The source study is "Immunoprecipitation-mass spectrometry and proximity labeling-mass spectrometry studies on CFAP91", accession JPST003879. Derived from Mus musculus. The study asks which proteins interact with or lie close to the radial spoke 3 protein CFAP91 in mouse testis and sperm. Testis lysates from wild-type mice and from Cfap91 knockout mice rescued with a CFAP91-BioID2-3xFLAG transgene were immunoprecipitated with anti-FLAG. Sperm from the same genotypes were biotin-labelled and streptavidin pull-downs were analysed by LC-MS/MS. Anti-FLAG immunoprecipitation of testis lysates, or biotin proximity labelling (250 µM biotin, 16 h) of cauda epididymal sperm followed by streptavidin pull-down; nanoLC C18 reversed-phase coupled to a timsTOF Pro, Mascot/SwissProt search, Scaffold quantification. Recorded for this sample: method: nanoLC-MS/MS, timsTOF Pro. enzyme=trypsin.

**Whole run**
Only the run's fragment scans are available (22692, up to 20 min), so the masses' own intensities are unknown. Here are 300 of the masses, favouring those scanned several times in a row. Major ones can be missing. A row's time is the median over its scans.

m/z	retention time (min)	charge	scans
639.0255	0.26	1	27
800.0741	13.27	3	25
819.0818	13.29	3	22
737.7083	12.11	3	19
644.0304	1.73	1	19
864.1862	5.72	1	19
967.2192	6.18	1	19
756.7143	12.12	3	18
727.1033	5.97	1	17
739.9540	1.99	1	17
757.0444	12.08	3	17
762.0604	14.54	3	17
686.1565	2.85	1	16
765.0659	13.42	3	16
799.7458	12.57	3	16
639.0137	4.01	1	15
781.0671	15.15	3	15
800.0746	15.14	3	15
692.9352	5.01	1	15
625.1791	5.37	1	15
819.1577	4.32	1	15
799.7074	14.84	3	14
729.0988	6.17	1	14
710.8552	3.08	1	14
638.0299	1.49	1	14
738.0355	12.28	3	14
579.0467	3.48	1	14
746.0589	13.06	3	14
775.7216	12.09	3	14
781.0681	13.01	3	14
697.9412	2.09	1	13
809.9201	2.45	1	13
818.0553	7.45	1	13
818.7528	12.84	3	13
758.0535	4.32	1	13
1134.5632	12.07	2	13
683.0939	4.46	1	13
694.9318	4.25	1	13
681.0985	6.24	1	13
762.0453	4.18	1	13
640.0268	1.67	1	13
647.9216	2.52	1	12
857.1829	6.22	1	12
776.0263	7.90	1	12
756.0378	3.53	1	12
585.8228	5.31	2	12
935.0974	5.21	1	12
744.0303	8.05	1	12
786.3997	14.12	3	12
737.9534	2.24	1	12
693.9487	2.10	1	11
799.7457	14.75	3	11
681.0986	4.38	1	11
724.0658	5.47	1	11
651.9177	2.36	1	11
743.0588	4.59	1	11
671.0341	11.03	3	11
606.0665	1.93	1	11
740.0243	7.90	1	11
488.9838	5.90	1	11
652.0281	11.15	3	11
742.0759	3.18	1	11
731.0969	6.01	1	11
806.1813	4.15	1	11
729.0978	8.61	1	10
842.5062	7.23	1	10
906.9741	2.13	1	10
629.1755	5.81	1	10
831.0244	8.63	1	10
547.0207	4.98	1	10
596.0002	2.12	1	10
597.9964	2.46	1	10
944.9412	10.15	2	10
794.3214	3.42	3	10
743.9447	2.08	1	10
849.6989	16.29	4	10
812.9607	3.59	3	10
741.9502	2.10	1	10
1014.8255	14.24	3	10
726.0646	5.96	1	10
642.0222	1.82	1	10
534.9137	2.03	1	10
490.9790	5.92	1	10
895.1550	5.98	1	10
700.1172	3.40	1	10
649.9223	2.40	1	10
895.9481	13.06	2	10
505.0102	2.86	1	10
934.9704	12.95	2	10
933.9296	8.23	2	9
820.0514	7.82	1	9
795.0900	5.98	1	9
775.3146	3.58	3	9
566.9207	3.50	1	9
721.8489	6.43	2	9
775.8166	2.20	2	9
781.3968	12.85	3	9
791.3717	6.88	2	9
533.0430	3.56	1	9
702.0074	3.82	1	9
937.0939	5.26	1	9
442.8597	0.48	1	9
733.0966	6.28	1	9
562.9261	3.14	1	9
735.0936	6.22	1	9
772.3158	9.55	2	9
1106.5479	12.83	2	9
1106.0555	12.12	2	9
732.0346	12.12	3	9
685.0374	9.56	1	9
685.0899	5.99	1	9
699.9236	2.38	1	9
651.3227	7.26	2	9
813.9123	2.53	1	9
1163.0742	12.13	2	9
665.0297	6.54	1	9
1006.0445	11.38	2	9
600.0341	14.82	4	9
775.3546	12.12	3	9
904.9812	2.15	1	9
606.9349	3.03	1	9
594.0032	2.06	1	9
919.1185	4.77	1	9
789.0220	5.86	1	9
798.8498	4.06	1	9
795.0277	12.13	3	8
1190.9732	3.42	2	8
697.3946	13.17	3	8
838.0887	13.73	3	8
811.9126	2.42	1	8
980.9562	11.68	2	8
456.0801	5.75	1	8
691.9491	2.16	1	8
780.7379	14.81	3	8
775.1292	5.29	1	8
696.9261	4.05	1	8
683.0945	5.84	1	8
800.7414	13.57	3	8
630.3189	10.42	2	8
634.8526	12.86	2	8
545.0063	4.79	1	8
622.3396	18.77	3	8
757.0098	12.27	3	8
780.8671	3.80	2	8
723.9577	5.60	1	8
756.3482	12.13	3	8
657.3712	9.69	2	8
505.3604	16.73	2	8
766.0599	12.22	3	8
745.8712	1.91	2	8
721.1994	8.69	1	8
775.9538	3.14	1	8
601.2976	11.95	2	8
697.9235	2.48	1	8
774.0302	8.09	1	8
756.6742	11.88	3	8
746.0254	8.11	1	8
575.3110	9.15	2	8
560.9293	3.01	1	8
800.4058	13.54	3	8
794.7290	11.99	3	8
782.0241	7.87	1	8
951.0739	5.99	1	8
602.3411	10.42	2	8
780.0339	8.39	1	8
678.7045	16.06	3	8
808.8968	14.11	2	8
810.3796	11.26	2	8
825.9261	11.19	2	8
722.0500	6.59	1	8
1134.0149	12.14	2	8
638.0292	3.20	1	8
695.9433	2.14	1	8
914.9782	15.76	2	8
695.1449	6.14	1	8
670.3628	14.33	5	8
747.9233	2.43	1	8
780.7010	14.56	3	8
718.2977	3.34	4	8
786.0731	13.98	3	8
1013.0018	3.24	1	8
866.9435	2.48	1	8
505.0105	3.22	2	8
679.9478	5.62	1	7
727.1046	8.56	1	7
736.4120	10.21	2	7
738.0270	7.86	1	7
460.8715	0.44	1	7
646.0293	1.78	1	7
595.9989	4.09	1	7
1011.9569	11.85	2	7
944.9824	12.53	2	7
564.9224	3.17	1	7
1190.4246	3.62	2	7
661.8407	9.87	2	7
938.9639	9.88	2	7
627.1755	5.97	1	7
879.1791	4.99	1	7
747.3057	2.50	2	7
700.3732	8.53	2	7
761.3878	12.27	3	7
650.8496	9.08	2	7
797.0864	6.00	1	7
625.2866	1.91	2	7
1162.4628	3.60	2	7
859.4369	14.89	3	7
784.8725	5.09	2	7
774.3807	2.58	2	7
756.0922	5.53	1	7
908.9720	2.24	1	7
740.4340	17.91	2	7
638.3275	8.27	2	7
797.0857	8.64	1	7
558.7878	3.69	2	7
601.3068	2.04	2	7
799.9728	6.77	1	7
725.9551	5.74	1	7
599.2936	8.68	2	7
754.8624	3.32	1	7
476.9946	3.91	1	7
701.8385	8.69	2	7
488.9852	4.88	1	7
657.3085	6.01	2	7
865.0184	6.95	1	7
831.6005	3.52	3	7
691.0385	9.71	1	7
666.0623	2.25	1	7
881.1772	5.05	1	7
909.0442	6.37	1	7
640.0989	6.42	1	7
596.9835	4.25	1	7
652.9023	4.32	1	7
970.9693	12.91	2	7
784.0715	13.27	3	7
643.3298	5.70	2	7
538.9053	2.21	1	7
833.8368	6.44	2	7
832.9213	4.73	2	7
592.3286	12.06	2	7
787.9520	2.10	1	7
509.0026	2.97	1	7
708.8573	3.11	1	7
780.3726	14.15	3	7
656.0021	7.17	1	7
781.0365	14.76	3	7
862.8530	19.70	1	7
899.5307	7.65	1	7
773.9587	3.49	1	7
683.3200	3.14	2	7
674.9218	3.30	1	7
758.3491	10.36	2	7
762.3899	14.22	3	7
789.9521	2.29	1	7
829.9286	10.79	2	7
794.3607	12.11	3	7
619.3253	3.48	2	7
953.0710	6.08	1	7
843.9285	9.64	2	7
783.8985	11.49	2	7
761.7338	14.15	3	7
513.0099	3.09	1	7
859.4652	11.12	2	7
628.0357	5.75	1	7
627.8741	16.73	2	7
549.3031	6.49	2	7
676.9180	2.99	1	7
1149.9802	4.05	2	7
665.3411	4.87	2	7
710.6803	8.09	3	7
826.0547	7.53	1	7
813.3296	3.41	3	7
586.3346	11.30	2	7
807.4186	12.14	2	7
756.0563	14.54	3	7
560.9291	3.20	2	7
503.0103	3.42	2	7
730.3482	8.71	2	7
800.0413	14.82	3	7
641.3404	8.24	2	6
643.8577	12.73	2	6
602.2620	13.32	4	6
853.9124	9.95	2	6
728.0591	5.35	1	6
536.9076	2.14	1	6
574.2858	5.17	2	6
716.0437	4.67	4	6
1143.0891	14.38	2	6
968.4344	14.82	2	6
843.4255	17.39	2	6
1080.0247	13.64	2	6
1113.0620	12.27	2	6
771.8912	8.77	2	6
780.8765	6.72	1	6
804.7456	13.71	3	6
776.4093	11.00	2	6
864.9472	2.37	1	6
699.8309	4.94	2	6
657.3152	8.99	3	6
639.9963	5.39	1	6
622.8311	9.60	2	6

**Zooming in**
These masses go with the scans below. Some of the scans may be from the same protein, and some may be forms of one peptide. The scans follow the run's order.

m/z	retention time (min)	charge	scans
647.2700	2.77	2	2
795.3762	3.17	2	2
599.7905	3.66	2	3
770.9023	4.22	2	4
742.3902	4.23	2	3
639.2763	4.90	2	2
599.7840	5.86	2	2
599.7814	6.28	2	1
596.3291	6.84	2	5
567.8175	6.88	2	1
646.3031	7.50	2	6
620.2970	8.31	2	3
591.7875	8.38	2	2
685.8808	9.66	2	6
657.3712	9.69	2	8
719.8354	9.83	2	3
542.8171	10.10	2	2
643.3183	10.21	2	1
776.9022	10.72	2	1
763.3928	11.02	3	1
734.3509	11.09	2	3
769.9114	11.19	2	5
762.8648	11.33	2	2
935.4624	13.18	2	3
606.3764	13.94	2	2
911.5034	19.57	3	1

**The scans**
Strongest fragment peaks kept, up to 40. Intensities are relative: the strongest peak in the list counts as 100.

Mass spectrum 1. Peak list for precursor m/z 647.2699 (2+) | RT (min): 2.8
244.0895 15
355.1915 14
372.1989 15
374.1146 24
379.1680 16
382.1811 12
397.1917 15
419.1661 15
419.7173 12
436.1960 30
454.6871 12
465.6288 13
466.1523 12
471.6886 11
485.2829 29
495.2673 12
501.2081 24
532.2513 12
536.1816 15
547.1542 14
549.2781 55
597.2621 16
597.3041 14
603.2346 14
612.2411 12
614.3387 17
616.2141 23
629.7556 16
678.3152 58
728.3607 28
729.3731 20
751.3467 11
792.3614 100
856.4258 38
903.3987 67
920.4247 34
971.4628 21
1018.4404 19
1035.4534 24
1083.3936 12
Annotation:
mz,ion
436.1960,y3 +NM[+15.9949]R
549.2781,y4 +L
678.3152,y5 +E
792.3614,y6 +N
920.4247,y7 +Q
1035.4534,y8 +D
374.1146,b3 +EED
616.2141,b5 +QN
372.1989,y3-CH4SO
419.1661,y3-NH3
485.2829,y4-CH4SO
532.2513,y4-NH3
728.3607,y6-CH4SO
856.4258,y7-CH4SO
903.3987,y7-NH3
1018.4404,y8-NH3
244.0895,internal DQ
Match: EEDQNELNM[+15.9949]R
Probability correct: 99%
Other candidates: none close

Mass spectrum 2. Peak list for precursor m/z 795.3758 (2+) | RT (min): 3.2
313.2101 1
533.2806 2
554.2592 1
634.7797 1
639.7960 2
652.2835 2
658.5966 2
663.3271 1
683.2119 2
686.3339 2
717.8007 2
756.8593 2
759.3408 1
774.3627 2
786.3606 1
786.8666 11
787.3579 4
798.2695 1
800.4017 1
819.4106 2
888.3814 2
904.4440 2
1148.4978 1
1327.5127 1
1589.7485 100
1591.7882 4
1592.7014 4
Annotation:
mz,ion
533.2806,y4
904.4440,y7 +QNE
1148.4978,y9 +ED
313.2101,b2 +RR
686.3339,b5 +EED
759.3408,y6-NH3
554.2592,b4-NH3
786.3606,precursor-H2O^2
786.8666,precursor-NH3^2
1589.7485,precursor
Match: RREEDQNELNMR
Probability correct: 90%
Other candidates: none close

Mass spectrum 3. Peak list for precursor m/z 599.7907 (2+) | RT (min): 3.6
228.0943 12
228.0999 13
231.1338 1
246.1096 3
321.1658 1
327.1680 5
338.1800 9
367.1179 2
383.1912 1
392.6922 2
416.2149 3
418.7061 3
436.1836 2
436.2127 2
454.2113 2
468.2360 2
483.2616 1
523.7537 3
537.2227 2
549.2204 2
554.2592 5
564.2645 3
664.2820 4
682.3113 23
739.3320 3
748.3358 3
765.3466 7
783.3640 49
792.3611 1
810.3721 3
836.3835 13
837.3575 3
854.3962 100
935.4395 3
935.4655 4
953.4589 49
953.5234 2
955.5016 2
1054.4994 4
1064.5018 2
Annotation:
mz,ion
338.1800,y2 +YR
554.2592,y4 +TD
682.3113,y5 +Q
783.3640,y6 +T
854.3962,y7 +A
953.4589,y8 +V
1054.4994,y9 +T
246.1096,b2 +[+57.0215]-ST
416.2149,b4 +VA
436.1836,y3-NH3
537.2227,y4-NH3
765.3466,y6-H2O
836.3835,y7-H2O
837.3575,y7-NH3
418.7061,y7-H2O^2
935.4655,y8-H2O
468.2360,y8-H2O^2
228.0999,b2-H2O
327.1680,b3-H2O
Match: [+57.0215]-STVATQTDYR
Probability correct: 85%
Other candidates: none close

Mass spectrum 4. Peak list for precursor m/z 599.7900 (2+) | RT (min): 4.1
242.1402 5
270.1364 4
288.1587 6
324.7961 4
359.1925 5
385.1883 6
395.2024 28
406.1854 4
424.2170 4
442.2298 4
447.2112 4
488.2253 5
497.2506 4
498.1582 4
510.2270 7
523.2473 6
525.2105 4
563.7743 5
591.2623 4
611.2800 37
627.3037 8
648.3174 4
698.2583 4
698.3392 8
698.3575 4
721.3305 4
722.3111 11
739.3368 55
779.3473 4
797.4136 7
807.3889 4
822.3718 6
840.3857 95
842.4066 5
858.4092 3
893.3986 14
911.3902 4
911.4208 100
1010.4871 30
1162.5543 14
Annotation: none
Match: unidentified

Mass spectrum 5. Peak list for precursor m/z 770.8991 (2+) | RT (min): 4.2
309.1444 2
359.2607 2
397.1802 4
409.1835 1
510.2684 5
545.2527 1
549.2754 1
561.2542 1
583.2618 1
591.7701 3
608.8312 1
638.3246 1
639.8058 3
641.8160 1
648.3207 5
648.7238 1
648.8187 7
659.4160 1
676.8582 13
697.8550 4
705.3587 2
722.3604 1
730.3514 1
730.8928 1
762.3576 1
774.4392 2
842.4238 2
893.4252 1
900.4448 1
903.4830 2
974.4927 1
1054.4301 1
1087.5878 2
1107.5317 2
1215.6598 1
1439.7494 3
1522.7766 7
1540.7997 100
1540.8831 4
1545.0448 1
Annotation:
mz,ion
359.2607,y3 +LVK
659.4160,y5 +D[+57.0215]K
774.4392,y6 +D
903.4830,y7 +E
1215.6598,y10 +ALQ
676.8582,y11^2 +H
1439.7494,y12 +S
397.1802,b4
510.2684,b5 +L
638.3246,b6 +Q
1054.4301,b9 +EDD[+57.0215]
591.7701,b10^2 +K
648.3207,b11^2 +L
697.8550,b12^2 +V
583.2618,b10-NH3^2
639.8058,b11-NH3^2
1540.7997,precursor
648.8187,b11^2 isotope
Match: TSHALQEDD[+57.0215]KLVK
Probability correct: 60%
Other candidates: TSHALQED[+57.0215]DKLVK (confidence 5%)
Too few site-determining ions to place the modification firmly.

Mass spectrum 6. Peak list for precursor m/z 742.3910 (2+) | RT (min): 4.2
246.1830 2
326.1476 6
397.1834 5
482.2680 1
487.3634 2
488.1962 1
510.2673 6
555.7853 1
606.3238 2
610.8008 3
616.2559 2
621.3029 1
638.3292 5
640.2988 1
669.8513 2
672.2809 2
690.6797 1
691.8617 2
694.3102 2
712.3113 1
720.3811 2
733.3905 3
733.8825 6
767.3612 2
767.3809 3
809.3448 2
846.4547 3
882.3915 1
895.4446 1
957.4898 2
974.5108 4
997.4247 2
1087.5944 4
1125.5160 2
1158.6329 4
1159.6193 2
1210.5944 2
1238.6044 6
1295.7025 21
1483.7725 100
Annotation:
mz,ion
246.1830,y2 +VK
487.3634,y4 +KL
846.4547,y7 +EDD
974.5108,y8 +Q
1087.5944,y9 +L
1158.6329,y10 +A
1295.7025,y11 +H
691.8617,y12^2 +S
326.1476,b3 +TSH
397.1834,b4 +A
510.2673,b5 +L
638.3292,b6 +Q
767.3612,b7 +E
882.3915,b8 +D
997.4247,b9 +D
1125.5160,b10 +K
1238.6044,b11 +L
957.4898,y8-NH3
621.3029,b6-NH3
610.8008,b11-H2O^2
733.3905,precursor-H2O^2
733.8825,precursor-NH3^2
1483.7725,precursor
488.1962,internal EDDK
Match: TSHALQEDDKLVK
Probability correct: 99%
Other candidates: none close

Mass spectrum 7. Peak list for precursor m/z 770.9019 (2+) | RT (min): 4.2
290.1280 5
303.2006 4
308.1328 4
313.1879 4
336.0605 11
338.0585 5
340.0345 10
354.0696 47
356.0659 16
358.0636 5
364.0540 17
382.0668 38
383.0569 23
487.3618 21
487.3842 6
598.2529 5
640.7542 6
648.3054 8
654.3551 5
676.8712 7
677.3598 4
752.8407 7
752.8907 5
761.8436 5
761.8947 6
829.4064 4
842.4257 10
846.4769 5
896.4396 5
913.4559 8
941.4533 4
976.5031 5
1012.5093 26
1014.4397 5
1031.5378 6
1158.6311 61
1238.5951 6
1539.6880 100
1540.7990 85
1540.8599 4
Annotation:
mz,ion
487.3618,y4
1158.6311,y10
676.8712,y11^2 +H[+57.0215]
648.3054,b11^2
761.8947,precursor-H2O^2
1540.7990,precursor
Match: TSH[+57.0215]ALQEDDKLVK
Probability correct: 20%
Other candidates: TSHALQE[+57.0215]DDKLVK (confidence 5%); TSHALQED[+57.0215]DKLVK (confidence 5%); TSHALQEDD[+57.0215]KLVK (confidence 5%)
Too few site-determining ions to place the modification firmly.

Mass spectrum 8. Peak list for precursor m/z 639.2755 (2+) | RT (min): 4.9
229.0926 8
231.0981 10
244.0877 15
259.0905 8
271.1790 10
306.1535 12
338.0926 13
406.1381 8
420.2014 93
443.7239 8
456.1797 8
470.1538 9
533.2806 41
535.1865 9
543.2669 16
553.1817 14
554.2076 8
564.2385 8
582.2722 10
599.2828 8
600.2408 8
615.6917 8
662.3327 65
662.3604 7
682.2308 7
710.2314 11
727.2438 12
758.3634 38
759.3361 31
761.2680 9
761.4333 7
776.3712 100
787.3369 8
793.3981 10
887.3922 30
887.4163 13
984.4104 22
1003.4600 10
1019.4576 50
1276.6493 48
Relative to scan 1, this peptide measures about 15.99 Da lighter. Moved by the same mass: scan 1's y3 to 420.2014, y4 to 533.2806, y5 to 662.3327, y6 to 776.3712, y8 to 1019.4576.
Annotation:
mz,ion
306.1535,y2 +MR
420.2014,y3 +N
533.2806,y4 +L
662.3327,y5 +E
776.3712,y6 +N
1019.4576,y8 +DQ
259.0905,b2 +EE
758.3634,y6-H2O
759.3361,y6-NH3
887.3922,y7-NH3
727.2438,b6-H2O
231.0981,a2
Match: EEDQNELNMR
Probability correct: 99%
Other candidates: none close

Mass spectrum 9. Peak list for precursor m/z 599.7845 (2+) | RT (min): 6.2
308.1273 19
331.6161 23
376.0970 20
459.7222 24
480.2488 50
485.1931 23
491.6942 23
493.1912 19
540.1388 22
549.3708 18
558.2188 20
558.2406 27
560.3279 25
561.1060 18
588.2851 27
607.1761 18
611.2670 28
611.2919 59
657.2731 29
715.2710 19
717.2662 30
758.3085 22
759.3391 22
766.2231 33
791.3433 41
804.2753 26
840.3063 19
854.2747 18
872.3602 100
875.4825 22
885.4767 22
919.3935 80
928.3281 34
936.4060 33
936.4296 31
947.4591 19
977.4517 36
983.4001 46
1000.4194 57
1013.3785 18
Annotation:
mz,ion
480.2488,y4
611.2919,y5 +M
758.3085,y6 +M[+15.9949]
872.3602,y7 +N
1000.4194,y8 +Q
588.2851,b5
936.4296,y8-CH4SO
983.4001,y8-NH3
Match: VVQNM[+15.9949]MFEGK
Probability correct: 98%
Other candidates: none close

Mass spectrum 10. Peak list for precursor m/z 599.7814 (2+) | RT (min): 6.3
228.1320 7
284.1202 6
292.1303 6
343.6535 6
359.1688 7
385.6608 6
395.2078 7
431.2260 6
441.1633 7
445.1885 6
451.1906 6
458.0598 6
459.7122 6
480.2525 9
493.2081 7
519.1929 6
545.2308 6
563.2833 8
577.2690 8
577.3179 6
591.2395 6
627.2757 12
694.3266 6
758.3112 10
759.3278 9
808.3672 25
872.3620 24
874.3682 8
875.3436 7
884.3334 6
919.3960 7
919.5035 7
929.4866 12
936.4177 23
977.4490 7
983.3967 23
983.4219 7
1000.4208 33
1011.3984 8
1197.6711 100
The same precursor as scan 9 and at about the same time. A modification may sit on another residue here, which would move the fragments between the two sites. Shared peaks include scan 9's y4, y6, y7 and y8.
Annotation:
mz,ion
480.2525,y4
627.2757,y5 +M[+15.9949]
758.3112,y6 +M
872.3620,y7 +N
1000.4208,y8 +Q
563.2833,y5-CH4SO
808.3672,y7-CH4SO
936.4177,y8-CH4SO
983.3967,y8-NH3
Match: VVQNMM[+15.9949]FEGK
Probability correct: 90%
Other candidates: VVQNM[+15.9949]MFEGK (confidence 5%)
Too few site-determining ions to place the modification firmly.

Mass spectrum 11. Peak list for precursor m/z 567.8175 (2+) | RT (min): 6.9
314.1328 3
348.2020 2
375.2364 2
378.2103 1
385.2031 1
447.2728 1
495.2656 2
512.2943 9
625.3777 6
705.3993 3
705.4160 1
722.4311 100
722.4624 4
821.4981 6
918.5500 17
Annotation:
mz,ion
375.2364,y3 +VTR
512.2943,y4 +H
625.3777,y5 +L
722.4311,y6 +P
821.4981,y7 +V
918.5500,y8 +P
314.1328,b3 +TDP
495.2656,y4-NH3
705.3993,y6-NH3
348.2020,internal PLH
447.2728,internal VPLH
Match: TDPVPLHVTR
Probability correct: 99%
Other candidates: none close

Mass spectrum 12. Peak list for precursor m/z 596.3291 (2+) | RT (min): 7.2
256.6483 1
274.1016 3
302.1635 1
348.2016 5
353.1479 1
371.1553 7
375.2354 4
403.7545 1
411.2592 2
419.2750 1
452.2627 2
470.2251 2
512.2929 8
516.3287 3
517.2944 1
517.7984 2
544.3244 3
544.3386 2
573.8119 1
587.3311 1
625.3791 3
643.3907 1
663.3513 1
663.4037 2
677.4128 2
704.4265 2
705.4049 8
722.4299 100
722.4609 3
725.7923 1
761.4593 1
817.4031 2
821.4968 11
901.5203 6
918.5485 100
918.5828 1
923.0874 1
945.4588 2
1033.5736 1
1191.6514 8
Compared with scan 11, this peptide measures about 57.02 Da heavier. The peaks in common include that scan's y3, y4, y5, y6, y7 and y8. Shifted by that mass: scan 11's b3 to 371.1553.
Annotation:
mz,ion
375.2354,y3 +VTR
512.2929,y4 +H
625.3791,y5 +L
722.4299,y6 +P
821.4968,y7 +V
411.2592,y7^2
918.5485,y8 +P
1033.5736,y9 +D
517.2944,y9^2
274.1016,b2 +[+57.0215]-TD
371.1553,b3 +P
470.2251,b4 +V
704.4265,y6-H2O
705.4049,y6-NH3
901.5203,y8-NH3
353.1479,b3-H2O
587.3311,precursor-H2O^2
1191.6514,precursor
348.2016,internal PLH
544.3244,internal PVPLH
643.3907,internal PVPLHV
517.7984,y9^2 isotope
Match: [+57.0215]-TDPVPLHVTR
Probability correct: 85%
Other candidates: none close

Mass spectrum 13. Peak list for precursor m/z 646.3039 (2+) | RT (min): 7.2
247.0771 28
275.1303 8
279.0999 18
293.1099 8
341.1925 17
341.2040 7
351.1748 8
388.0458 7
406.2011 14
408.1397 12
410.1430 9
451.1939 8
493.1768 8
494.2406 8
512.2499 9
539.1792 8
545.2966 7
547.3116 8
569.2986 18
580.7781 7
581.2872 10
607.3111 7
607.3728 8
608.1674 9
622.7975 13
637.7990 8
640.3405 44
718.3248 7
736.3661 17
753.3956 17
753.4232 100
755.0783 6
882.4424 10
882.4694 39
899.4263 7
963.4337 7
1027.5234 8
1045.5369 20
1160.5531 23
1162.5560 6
Annotation:
mz,ion
341.1925,y2 +H[+57.0215]K
569.2986,y4 +EV
640.3405,y5 +A
753.4232,y6 +L
882.4694,y7 +E
1045.5369,y8 +Y
1160.5531,y9 +D
580.7781,y9^2
247.0771,b2 +MD
410.1430,b3 +Y
539.1792,b4 +E
1027.5234,y8-H2O
637.7990,precursor-NH3^2
293.1099,internal YE
408.1397,internal DYE
Match: MDYELAEVH[+57.0215]K
Probability correct: 75%
Other candidates: none close

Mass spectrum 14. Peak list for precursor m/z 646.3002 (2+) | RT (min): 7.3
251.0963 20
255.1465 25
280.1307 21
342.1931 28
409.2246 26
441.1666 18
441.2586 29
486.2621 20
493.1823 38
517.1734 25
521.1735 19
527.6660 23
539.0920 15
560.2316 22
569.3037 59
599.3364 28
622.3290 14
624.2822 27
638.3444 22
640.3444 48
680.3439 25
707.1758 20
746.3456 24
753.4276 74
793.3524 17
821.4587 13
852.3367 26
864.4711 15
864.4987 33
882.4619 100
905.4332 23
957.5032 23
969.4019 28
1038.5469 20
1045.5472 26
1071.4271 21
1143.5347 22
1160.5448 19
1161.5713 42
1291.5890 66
Annotation:
mz,ion
569.3037,y4
640.3444,y5 +A
753.4276,y6 +L
882.4619,y7 +E
1045.5472,y8 +Y
1160.5448,y9 +D
852.3367,b7
622.3290,y5-H2O
864.4711,y7-H2O
1143.5347,y9-NH3
521.1735,b4-H2O
1291.5890,precursor
Match: MDYELAEVH[+57.0215]K
Probability correct: 60%
Other candidates: MDYELAE[+57.0215]VHK (confidence 10%)
Too few site-determining ions to place the modification firmly.

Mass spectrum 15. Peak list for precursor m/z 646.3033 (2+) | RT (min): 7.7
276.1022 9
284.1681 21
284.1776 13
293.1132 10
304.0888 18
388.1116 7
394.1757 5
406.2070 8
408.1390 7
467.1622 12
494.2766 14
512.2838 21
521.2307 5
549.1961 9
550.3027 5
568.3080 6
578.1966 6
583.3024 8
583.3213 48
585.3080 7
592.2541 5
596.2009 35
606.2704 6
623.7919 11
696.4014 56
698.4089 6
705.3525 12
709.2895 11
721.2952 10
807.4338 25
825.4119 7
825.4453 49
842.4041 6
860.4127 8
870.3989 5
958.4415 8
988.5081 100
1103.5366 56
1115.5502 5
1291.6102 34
Annotation:
mz,ion
284.1681,y2 +HK
512.2838,y4 +EV
583.3213,y5 +A
696.4014,y6 +L
825.4453,y7 +E
988.5081,y8 +Y
1103.5366,y9 +D
467.1622,b3 +[+57.0215]-MDY
596.2009,b4 +E
709.2895,b5 +L
494.2766,y4-H2O
807.4338,y7-H2O
578.1966,b4-H2O
276.1022,a2
293.1132,internal YE
408.1390,internal DYE
Match: [+57.0215]-MDYELAEVHK
Probability correct: 85%
Other candidates: none close

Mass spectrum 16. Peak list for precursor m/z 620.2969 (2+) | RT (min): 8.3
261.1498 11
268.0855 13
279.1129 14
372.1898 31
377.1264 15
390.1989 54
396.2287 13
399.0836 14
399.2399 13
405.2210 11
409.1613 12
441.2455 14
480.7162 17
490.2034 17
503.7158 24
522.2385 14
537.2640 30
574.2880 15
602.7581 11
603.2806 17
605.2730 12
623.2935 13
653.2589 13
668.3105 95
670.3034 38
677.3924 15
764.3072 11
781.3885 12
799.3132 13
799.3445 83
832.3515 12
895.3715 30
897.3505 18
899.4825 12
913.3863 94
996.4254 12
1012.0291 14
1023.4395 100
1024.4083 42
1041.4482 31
Against scan 9, the neutral mass is about 41.02 Da heavier. Shifted by that mass: that scan's y6 to 799.3445, y7 to 913.3863, y8 to 1041.4482.
Annotation:
mz,ion
390.1989,y3 +E[+57.0215]GK
537.2640,y4 +F
668.3105,y5 +M
799.3445,y6 +M
913.3863,y7 +N
1041.4482,y8 +Q
441.2455,b4
372.1898,y3-H2O
895.3715,y7-H2O
1023.4395,y8-H2O
1024.4083,y8-NH3
Match: VVQNMMFE[+57.0215]GK
Probability correct: 55%
Other candidates: VVQNMMFEGK[+57.0215] (confidence 15%)
Too few site-determining ions to place the modification firmly.

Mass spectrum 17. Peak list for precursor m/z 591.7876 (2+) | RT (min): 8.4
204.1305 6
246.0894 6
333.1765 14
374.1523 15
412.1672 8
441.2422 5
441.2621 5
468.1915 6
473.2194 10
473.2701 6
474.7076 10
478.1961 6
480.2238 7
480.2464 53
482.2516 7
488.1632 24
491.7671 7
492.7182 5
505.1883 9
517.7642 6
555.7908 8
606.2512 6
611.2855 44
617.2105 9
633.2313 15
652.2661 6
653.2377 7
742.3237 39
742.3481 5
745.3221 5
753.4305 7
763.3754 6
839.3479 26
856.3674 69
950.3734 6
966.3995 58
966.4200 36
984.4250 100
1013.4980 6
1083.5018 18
Against scan 10, this peptide measures about 15.99 Da lighter. Recurring here: scan 10's y4. Moved by the same mass: scan 10's y5 to 611.2855, y6 to 742.3237, y7 to 856.3674, y8 to 984.4250.
Annotation:
mz,ion
204.1305,y2 +GK
333.1765,y3 +E
480.2464,y4 +F
611.2855,y5 +M
742.3237,y6 +M
856.3674,y7 +N
984.4250,y8 +Q
492.7182,y8^2
1083.5018,y9 +V
441.2422,b4
839.3479,y7-NH3
966.4200,y8-H2O
246.0894,internal NM
473.2194,internal VQNM
505.1883,internal QNMM
Match: VVQNMMFEGK
Probability correct: 99%
Other candidates: none close

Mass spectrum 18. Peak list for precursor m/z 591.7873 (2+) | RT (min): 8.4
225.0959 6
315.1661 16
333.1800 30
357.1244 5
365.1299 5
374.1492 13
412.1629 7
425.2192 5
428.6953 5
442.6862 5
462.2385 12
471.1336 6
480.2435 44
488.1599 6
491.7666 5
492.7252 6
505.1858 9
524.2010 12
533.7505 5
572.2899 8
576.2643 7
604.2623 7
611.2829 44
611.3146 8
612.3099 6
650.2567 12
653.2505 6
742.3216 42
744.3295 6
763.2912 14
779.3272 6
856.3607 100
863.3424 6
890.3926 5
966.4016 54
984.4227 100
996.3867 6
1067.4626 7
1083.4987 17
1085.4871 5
Same precursor as scan 17 and at about the same time. Recurring here: that scan's y3, y4, y5, y6, y7, y8, y8^2 and y9.
Annotation:
mz,ion
333.1800,y3 +EGK
480.2435,y4 +F
611.2829,y5 +M
742.3216,y6 +M
856.3607,y7 +N
428.6953,y7^2
984.4227,y8 +Q
492.7252,y8^2
1083.4987,y9 +V
572.2899,b5
315.1661,y3-H2O
462.2385,y4-H2O
966.4016,y8-H2O
374.1492,internal QNM
505.1858,internal QNMM
524.2010,internal NMMF
Match: VVQNMMFEGK
Probability correct: 99%
Other candidates: none close

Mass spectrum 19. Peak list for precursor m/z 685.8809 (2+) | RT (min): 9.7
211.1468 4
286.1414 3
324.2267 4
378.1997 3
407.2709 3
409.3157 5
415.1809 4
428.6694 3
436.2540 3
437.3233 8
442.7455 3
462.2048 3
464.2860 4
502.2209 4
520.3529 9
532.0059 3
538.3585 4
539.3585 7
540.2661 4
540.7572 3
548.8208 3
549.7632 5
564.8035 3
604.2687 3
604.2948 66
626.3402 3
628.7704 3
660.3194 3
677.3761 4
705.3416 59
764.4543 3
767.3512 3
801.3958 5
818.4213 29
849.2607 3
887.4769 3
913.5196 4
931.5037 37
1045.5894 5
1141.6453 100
Annotation:
mz,ion
604.2948,y5
705.3416,y6 +T
818.4213,y7 +L
931.5037,y8 +L
1141.6453,y10 +PL
801.3958,y7-NH3
626.3402,y11-H2O^2
677.3761,precursor-NH3^2
324.2267,internal PLL
538.3585,internal PLLLT
Match: TQPLLLTPE[+57.0215]SSK
Probability correct: 20%
Other candidates: TQPLLLTPESSK[+57.0215] (confidence 10%)
Too few site-determining ions to place the modification firmly.

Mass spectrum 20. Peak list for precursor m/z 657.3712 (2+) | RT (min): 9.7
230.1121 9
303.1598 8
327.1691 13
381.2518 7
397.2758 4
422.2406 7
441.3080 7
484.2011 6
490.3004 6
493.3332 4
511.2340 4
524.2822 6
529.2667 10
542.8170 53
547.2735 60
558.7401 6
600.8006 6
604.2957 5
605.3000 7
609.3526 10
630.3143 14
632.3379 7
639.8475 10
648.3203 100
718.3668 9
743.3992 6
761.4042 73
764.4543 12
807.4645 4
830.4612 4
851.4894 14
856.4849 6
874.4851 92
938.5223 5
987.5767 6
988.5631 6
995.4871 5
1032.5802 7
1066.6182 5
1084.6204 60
Annotation:
mz,ion
547.2735,y5
648.3203,y6 +T
761.4042,y7 +L
874.4851,y8 +L
987.5767,y9 +L
1084.6204,y10 +P
542.8170,y10^2
230.1121,b2 +TQ
327.1691,b3 +P
529.2667,y5-H2O
630.3143,y6-H2O
743.3992,y7-H2O
856.4849,y8-H2O
1066.6182,y10-H2O
422.2406,b4-H2O
441.3080,internal LLLT
Match: TQPLLLTPESSK
Probability correct: 99%
Other candidates: none close

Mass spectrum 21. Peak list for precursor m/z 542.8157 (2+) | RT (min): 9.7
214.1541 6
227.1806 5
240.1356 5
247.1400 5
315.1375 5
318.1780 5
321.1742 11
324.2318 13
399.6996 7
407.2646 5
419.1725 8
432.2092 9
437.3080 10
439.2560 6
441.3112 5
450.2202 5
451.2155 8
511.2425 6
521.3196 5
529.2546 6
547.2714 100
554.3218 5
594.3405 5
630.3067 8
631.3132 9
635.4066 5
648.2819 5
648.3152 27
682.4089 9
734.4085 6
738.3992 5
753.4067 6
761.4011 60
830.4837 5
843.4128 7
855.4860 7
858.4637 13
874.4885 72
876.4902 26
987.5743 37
Relative to scan 20, the neutral mass is about 229.11 Da lighter. Recurring here: that scan's y5, y6, y7, y8 and y9.
Annotation:
mz,ion
321.1742,y3 +SSK
450.2202,y4 +E
547.2714,y5 +P
648.3152,y6 +T
761.4011,y7 +L
874.4885,y8 +L
987.5743,y9 +L
324.2318,b3 +PLL
437.3080,b4 +L
635.4066,b6 +TP
432.2092,y4-H2O
529.2546,y5-H2O
630.3067,y6-H2O
Match: PLLLTPESSK
Probability correct: 99%
Other candidates: none close

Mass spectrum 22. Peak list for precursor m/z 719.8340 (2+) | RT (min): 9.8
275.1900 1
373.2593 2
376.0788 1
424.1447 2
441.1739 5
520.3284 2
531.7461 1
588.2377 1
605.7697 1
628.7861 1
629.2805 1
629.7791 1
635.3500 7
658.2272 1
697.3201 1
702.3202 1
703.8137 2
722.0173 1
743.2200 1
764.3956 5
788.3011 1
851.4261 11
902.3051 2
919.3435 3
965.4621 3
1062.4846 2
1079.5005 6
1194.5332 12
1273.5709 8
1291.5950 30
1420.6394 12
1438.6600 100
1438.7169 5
Annotation:
mz,ion
373.2593,y3 +VVR
520.3284,y4 +F
635.3500,y5 +D
764.3956,y6 +E
851.4261,y7 +S
965.4621,y8 +N
1079.5005,y9 +N
1194.5332,y10 +D
1291.5950,y11 +P
588.2377,b5
919.3435,b8 +SED
1062.4846,y9-NH3
531.7461,y9-NH3^2
1273.5709,y11-H2O
902.3051,b8-NH3
1438.6600,precursor
441.1739,internal PDNN
Match: FPDNNSEDFVVR
Probability correct: 99%
Other candidates: none close

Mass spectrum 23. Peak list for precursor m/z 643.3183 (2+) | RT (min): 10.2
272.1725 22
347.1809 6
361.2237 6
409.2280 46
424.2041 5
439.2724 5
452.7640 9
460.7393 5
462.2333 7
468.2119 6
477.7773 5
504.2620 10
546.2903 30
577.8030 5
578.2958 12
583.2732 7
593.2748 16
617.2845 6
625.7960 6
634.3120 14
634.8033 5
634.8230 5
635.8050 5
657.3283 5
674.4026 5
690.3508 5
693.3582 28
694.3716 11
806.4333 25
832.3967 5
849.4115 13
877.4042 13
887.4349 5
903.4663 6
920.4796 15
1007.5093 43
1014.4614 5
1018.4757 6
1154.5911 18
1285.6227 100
Annotation:
mz,ion
272.1725,y2 +PR
409.2280,y3 +H
546.2903,y4 +H
693.3582,y5 +F
347.1809,y5^2
806.4333,y6 +L
920.4796,y7 +N
460.7393,y7^2
1007.5093,y8 +S
504.2620,y8^2
1154.5911,y9 +F
577.8030,y9^2
593.2748,b5
877.4042,b7 +FH
1014.4614,b8 +H
903.4663,y7-NH3
849.4115,a7
634.3120,precursor-H2O^2
634.8033,precursor-NH3^2
1285.6227,precursor
462.2333,internal FSNL
Match: MFSNLFHHPR
Probability correct: 99%
Other candidates: none close

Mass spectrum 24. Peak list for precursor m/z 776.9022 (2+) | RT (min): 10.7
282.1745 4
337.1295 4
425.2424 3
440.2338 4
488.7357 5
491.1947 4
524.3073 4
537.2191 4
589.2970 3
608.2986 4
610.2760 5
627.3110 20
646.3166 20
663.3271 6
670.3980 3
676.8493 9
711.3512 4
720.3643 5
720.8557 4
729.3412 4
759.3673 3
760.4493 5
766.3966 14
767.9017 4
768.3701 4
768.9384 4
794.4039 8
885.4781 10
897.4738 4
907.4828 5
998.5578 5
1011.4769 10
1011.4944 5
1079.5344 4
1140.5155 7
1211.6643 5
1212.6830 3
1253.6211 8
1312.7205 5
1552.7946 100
Annotation:
mz,ion
589.2970,y5
646.3166,y6 +G
1011.4769,y9 +N[+0.9840]HL
1140.5155,y10 +E
1253.6211,y11 +I
627.3110,y11^2
676.8493,y12^2 +V
720.3643,y13^2 +S
794.4039,b7
907.4828,b8 +L
1079.5344,b10 +GD
711.3512,y13-H2O^2
524.3073,b5-H2O
767.9017,precursor-H2O^2
1552.7946,precursor
Match: LSVIEN[+0.9840]HLGDLEGR
Probability correct: 95%
Other candidates: none close

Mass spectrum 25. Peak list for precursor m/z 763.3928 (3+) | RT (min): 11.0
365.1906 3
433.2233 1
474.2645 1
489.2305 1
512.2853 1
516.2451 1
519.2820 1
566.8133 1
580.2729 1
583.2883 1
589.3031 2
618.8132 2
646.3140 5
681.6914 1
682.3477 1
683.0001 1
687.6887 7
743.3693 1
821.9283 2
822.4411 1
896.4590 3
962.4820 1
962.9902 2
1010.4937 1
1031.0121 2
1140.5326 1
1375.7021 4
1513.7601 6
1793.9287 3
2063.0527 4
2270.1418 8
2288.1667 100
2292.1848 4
Annotation:
mz,ion
474.2645,y4
589.3031,y5 +D
646.3140,y6 +G
896.4590,y8 +HL
1010.4937,y9 +N
962.4820,y17^2
1031.0121,y18^2 +H
365.1906,b3 +NLH
821.9283,b14^2
1375.7021,b12-NH3
962.9902,y17^2 isotope
Match: NLHEDKLSVIENHLGDLEGR
Probability correct: 90%
Other candidates: none close

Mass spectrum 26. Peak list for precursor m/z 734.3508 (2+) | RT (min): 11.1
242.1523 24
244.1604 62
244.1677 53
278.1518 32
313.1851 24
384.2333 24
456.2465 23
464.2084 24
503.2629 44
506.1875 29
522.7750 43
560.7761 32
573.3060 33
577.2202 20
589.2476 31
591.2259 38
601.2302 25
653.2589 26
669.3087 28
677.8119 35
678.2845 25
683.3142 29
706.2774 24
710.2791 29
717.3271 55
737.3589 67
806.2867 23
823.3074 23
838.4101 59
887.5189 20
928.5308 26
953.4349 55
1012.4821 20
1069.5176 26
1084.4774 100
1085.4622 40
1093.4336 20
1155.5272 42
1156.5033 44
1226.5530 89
Annotation:
mz,ion
244.1677,y2 +PK
503.2629,y4 +QM
737.3589,y6 +SF
838.4101,y7 +T
953.4349,y8 +D
1084.4774,y9 +M
1155.5272,y10 +A
1226.5530,y11 +A
677.8119,y12^2 +Q
242.1523,b2 +LQ
313.1851,b3 +A
669.3087,y12-NH3^2
Match: LQAAMDTSFQMPK
Probability correct: 99%
Other candidates: none close

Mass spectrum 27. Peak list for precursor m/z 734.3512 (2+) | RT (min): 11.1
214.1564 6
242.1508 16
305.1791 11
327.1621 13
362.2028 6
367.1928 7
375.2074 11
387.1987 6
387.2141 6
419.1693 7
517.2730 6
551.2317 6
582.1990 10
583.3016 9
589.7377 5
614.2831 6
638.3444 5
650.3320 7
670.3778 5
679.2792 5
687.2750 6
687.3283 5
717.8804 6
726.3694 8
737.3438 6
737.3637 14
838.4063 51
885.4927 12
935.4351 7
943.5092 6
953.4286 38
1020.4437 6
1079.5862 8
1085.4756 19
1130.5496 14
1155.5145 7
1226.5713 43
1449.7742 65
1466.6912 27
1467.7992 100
The same precursor as scan 26 and at about the same time. Recurring here: scan 26's b2, y6, y7, y8, y10 and y11.
Annotation:
mz,ion
375.2074,y3 +MPK
650.3320,y5 +FQ
737.3637,y6 +S
838.4063,y7 +T
953.4286,y8 +D
1155.5145,y10 +AM
1226.5713,y11 +A
242.1508,b2 +LQ
935.4351,y8-H2O
367.1928,b4-NH3
214.1564,a2
Match: LQAAMDTSFQMPK
Probability correct: 99%
Other candidates: none close

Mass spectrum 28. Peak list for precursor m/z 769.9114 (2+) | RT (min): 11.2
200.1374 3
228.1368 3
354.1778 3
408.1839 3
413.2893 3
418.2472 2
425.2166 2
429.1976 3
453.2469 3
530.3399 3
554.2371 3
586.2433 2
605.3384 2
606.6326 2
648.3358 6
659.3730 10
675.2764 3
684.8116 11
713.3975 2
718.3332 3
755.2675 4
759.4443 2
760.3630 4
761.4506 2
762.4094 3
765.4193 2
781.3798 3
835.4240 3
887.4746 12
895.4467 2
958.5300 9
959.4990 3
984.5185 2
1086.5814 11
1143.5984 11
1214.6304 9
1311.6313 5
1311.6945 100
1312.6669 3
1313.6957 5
Annotation:
mz,ion
530.3399,y4
659.3730,y5 +E
887.4746,y7 +EV
958.5300,y8 +A
1086.5814,y9 +Q
1143.5984,y10 +G
1214.6304,y11 +A
1311.6945,y12 +P
228.1368,b2 +[+57.0215]-GL
453.2469,b5 +PAG
781.3798,b8 +QAE
200.1374,a2
354.1778,internal PAGQ
425.2166,internal PAGQA
429.1976,internal AEVE
Match: [+57.0215]-GLPAGQAEVEIIER
Probability correct: 70%
Other candidates: none close

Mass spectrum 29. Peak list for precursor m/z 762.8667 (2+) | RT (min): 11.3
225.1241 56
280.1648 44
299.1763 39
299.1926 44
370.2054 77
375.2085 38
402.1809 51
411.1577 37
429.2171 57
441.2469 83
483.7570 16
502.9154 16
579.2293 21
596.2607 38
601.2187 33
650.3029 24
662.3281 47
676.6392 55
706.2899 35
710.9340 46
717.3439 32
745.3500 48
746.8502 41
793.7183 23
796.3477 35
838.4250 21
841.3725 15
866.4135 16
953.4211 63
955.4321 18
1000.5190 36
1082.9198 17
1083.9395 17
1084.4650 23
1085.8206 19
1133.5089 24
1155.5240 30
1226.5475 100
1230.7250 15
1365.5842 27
Relative to scan 27, the neutral mass is about 57.03 Da heavier. Recurring here: scan 27's y3, y7, y8, y10 and y11. Shifted by that mass: that scan's b2 to 299.1763.
Annotation:
mz,ion
375.2085,y3 +MPK
838.4250,y7
953.4211,y8 +D
1084.4650,y9 +M
1155.5240,y10 +A
1226.5475,y11 +A
299.1763,b2 +[+57.0215]-LQ
370.2054,b3 +A
441.2469,b4 +A
1133.5089,b10-NH3
402.1809,internal QAAM
Match: [+57.0215]-LQAAMDTSFQMPK
Probability correct: 75%
Other candidates: none close

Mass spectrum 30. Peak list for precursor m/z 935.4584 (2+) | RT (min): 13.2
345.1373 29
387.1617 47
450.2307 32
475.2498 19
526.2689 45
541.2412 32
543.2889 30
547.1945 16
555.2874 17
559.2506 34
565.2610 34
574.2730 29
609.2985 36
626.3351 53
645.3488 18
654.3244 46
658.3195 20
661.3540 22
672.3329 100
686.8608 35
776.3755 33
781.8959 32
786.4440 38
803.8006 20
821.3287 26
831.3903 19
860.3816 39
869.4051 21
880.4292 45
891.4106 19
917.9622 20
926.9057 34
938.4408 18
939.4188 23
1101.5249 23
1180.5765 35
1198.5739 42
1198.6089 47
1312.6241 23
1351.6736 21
Annotation:
mz,ion
475.2498,y4
661.3540,y6 +SV
776.3755,y7 +D
891.4106,y8 +N[+0.9840]
1101.5249,y10 +PL
1198.6089,y11 +P
387.1617,b3 +AWE
559.2506,b5 +AT
672.3329,b6 +L
1180.5765,y11-H2O
541.2412,b5-H2O
654.3244,b6-H2O
Match: AWEATLPPLN[+0.9840]DSVQAEK
Probability correct: 98%
Other candidates: none close

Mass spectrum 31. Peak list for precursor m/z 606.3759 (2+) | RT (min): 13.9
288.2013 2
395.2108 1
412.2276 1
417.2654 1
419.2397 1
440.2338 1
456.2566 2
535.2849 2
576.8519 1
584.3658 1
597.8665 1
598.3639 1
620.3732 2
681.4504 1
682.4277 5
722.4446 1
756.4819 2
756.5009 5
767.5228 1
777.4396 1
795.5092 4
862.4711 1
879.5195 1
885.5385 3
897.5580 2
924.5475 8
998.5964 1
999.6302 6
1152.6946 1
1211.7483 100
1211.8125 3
Annotation:
mz,ion
288.2013,y2 +LR
756.5009,y6
885.5385,y7 +E
456.2566,b3 +[+57.0215]-RLE
682.4277,b5 +LI
795.5092,b6 +L
924.5475,b7 +E
597.8665,precursor-NH3^2
1211.7483,precursor
598.3639,precursor-NH3^2 isotope
Match: [+57.0215]-RLELILELR
Probability correct: 65%
Other candidates: none close

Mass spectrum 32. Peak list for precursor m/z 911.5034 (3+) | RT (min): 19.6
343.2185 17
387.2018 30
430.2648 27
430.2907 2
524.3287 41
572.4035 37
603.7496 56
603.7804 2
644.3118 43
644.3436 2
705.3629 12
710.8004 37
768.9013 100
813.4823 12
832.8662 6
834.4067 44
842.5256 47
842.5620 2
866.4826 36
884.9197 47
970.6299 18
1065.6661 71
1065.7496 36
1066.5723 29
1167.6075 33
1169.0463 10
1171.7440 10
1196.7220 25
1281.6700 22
Annotation:
mz,ion
430.2648,y4
1065.6661,y10
1196.7220,y11 +M
1167.6075,b9
768.9013,b12^2 +LQQ
524.3287,y10-H2O^2
Match: FFDRPFLPFLQQMPLNVVLSPVK
Probability correct: 60%
Other candidates: none close

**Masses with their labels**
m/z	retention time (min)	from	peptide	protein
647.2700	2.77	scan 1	EEDQNELNM[+15.9949]R	Cfap91
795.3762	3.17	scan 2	RREEDQNELNMR	Cfap91
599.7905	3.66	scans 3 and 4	[+57.0215]-STVATQTDYR	Cfap91
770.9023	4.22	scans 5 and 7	TSHALQEDD[+57.0215]KLVK (uncertain)	Cfap91, if the peptide is right
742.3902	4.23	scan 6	TSHALQEDDKLVK	Cfap91
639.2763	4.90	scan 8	EEDQNELNMR	Cfap91
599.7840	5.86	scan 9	VVQNM[+15.9949]MFEGK	Cfap91
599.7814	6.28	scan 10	VVQNMM[+15.9949]FEGK (site uncertain)	Cfap91
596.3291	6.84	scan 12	[+57.0215]-TDPVPLHVTR	Cfap91
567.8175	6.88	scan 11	TDPVPLHVTR	Cfap91
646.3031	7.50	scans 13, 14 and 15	[+57.0215]-MDYELAEVHK	Cfap91
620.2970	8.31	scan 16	VVQNMMFE[+57.0215]GK (uncertain)	Cfap91, if the peptide is right
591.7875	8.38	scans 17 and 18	VVQNMMFEGK	Cfap91
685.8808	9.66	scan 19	TQPLLLTPE[+57.0215]SSK (only a guess)	Cfap91, if the peptide is right
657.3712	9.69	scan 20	TQPLLLTPESSK	Cfap91
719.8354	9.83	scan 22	FPDNNSEDFVVR	Cfap91
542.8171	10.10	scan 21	PLLLTPESSK	Cfap91
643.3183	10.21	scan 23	MFSNLFHHPR	Cfap91
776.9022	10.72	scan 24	LSVIEN[+0.9840]HLGDLEGR	Cfap91
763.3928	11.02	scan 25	NLHEDKLSVIENHLGDLEGR	Cfap91
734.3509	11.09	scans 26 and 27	LQAAMDTSFQMPK	Cfap91
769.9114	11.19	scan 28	[+57.0215]-GLPAGQAEVEIIER (uncertain)	Cfap91, if the peptide is right
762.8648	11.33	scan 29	[+57.0215]-LQAAMDTSFQMPK (uncertain)	Cfap91, if the peptide is right
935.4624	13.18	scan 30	AWEATLPPLN[+0.9840]DSVQAEK	Cfap91
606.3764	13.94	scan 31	[+57.0215]-RLELILELR (uncertain)	Cfap91, if the peptide is right
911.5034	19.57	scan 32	FFDRPFLPFLQQMPLNVVLSPVK (uncertain)	Cfap91, if the peptide is right

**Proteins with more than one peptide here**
- Scans 1, 2, 3, 6, 8, 9, 10, 11, 12, 15, 17, 18, 20, 21, 22, 23, 24, 25, 26, 27 and 30: 15 peptides of Cilia- and flagella-associated protein 91 (Cfap91, Q8BRC6). These scans cover residues 75-84, 92-101, 116-128, 167-178, 186-195, 248-264, 301-312, 380-391, 438-447, 506-515, 527-539 and 554-573 of its 783 residues. Scans 5, 7, 13, 14, 16, 19, 28, 29, 31 and 32 may belong here too.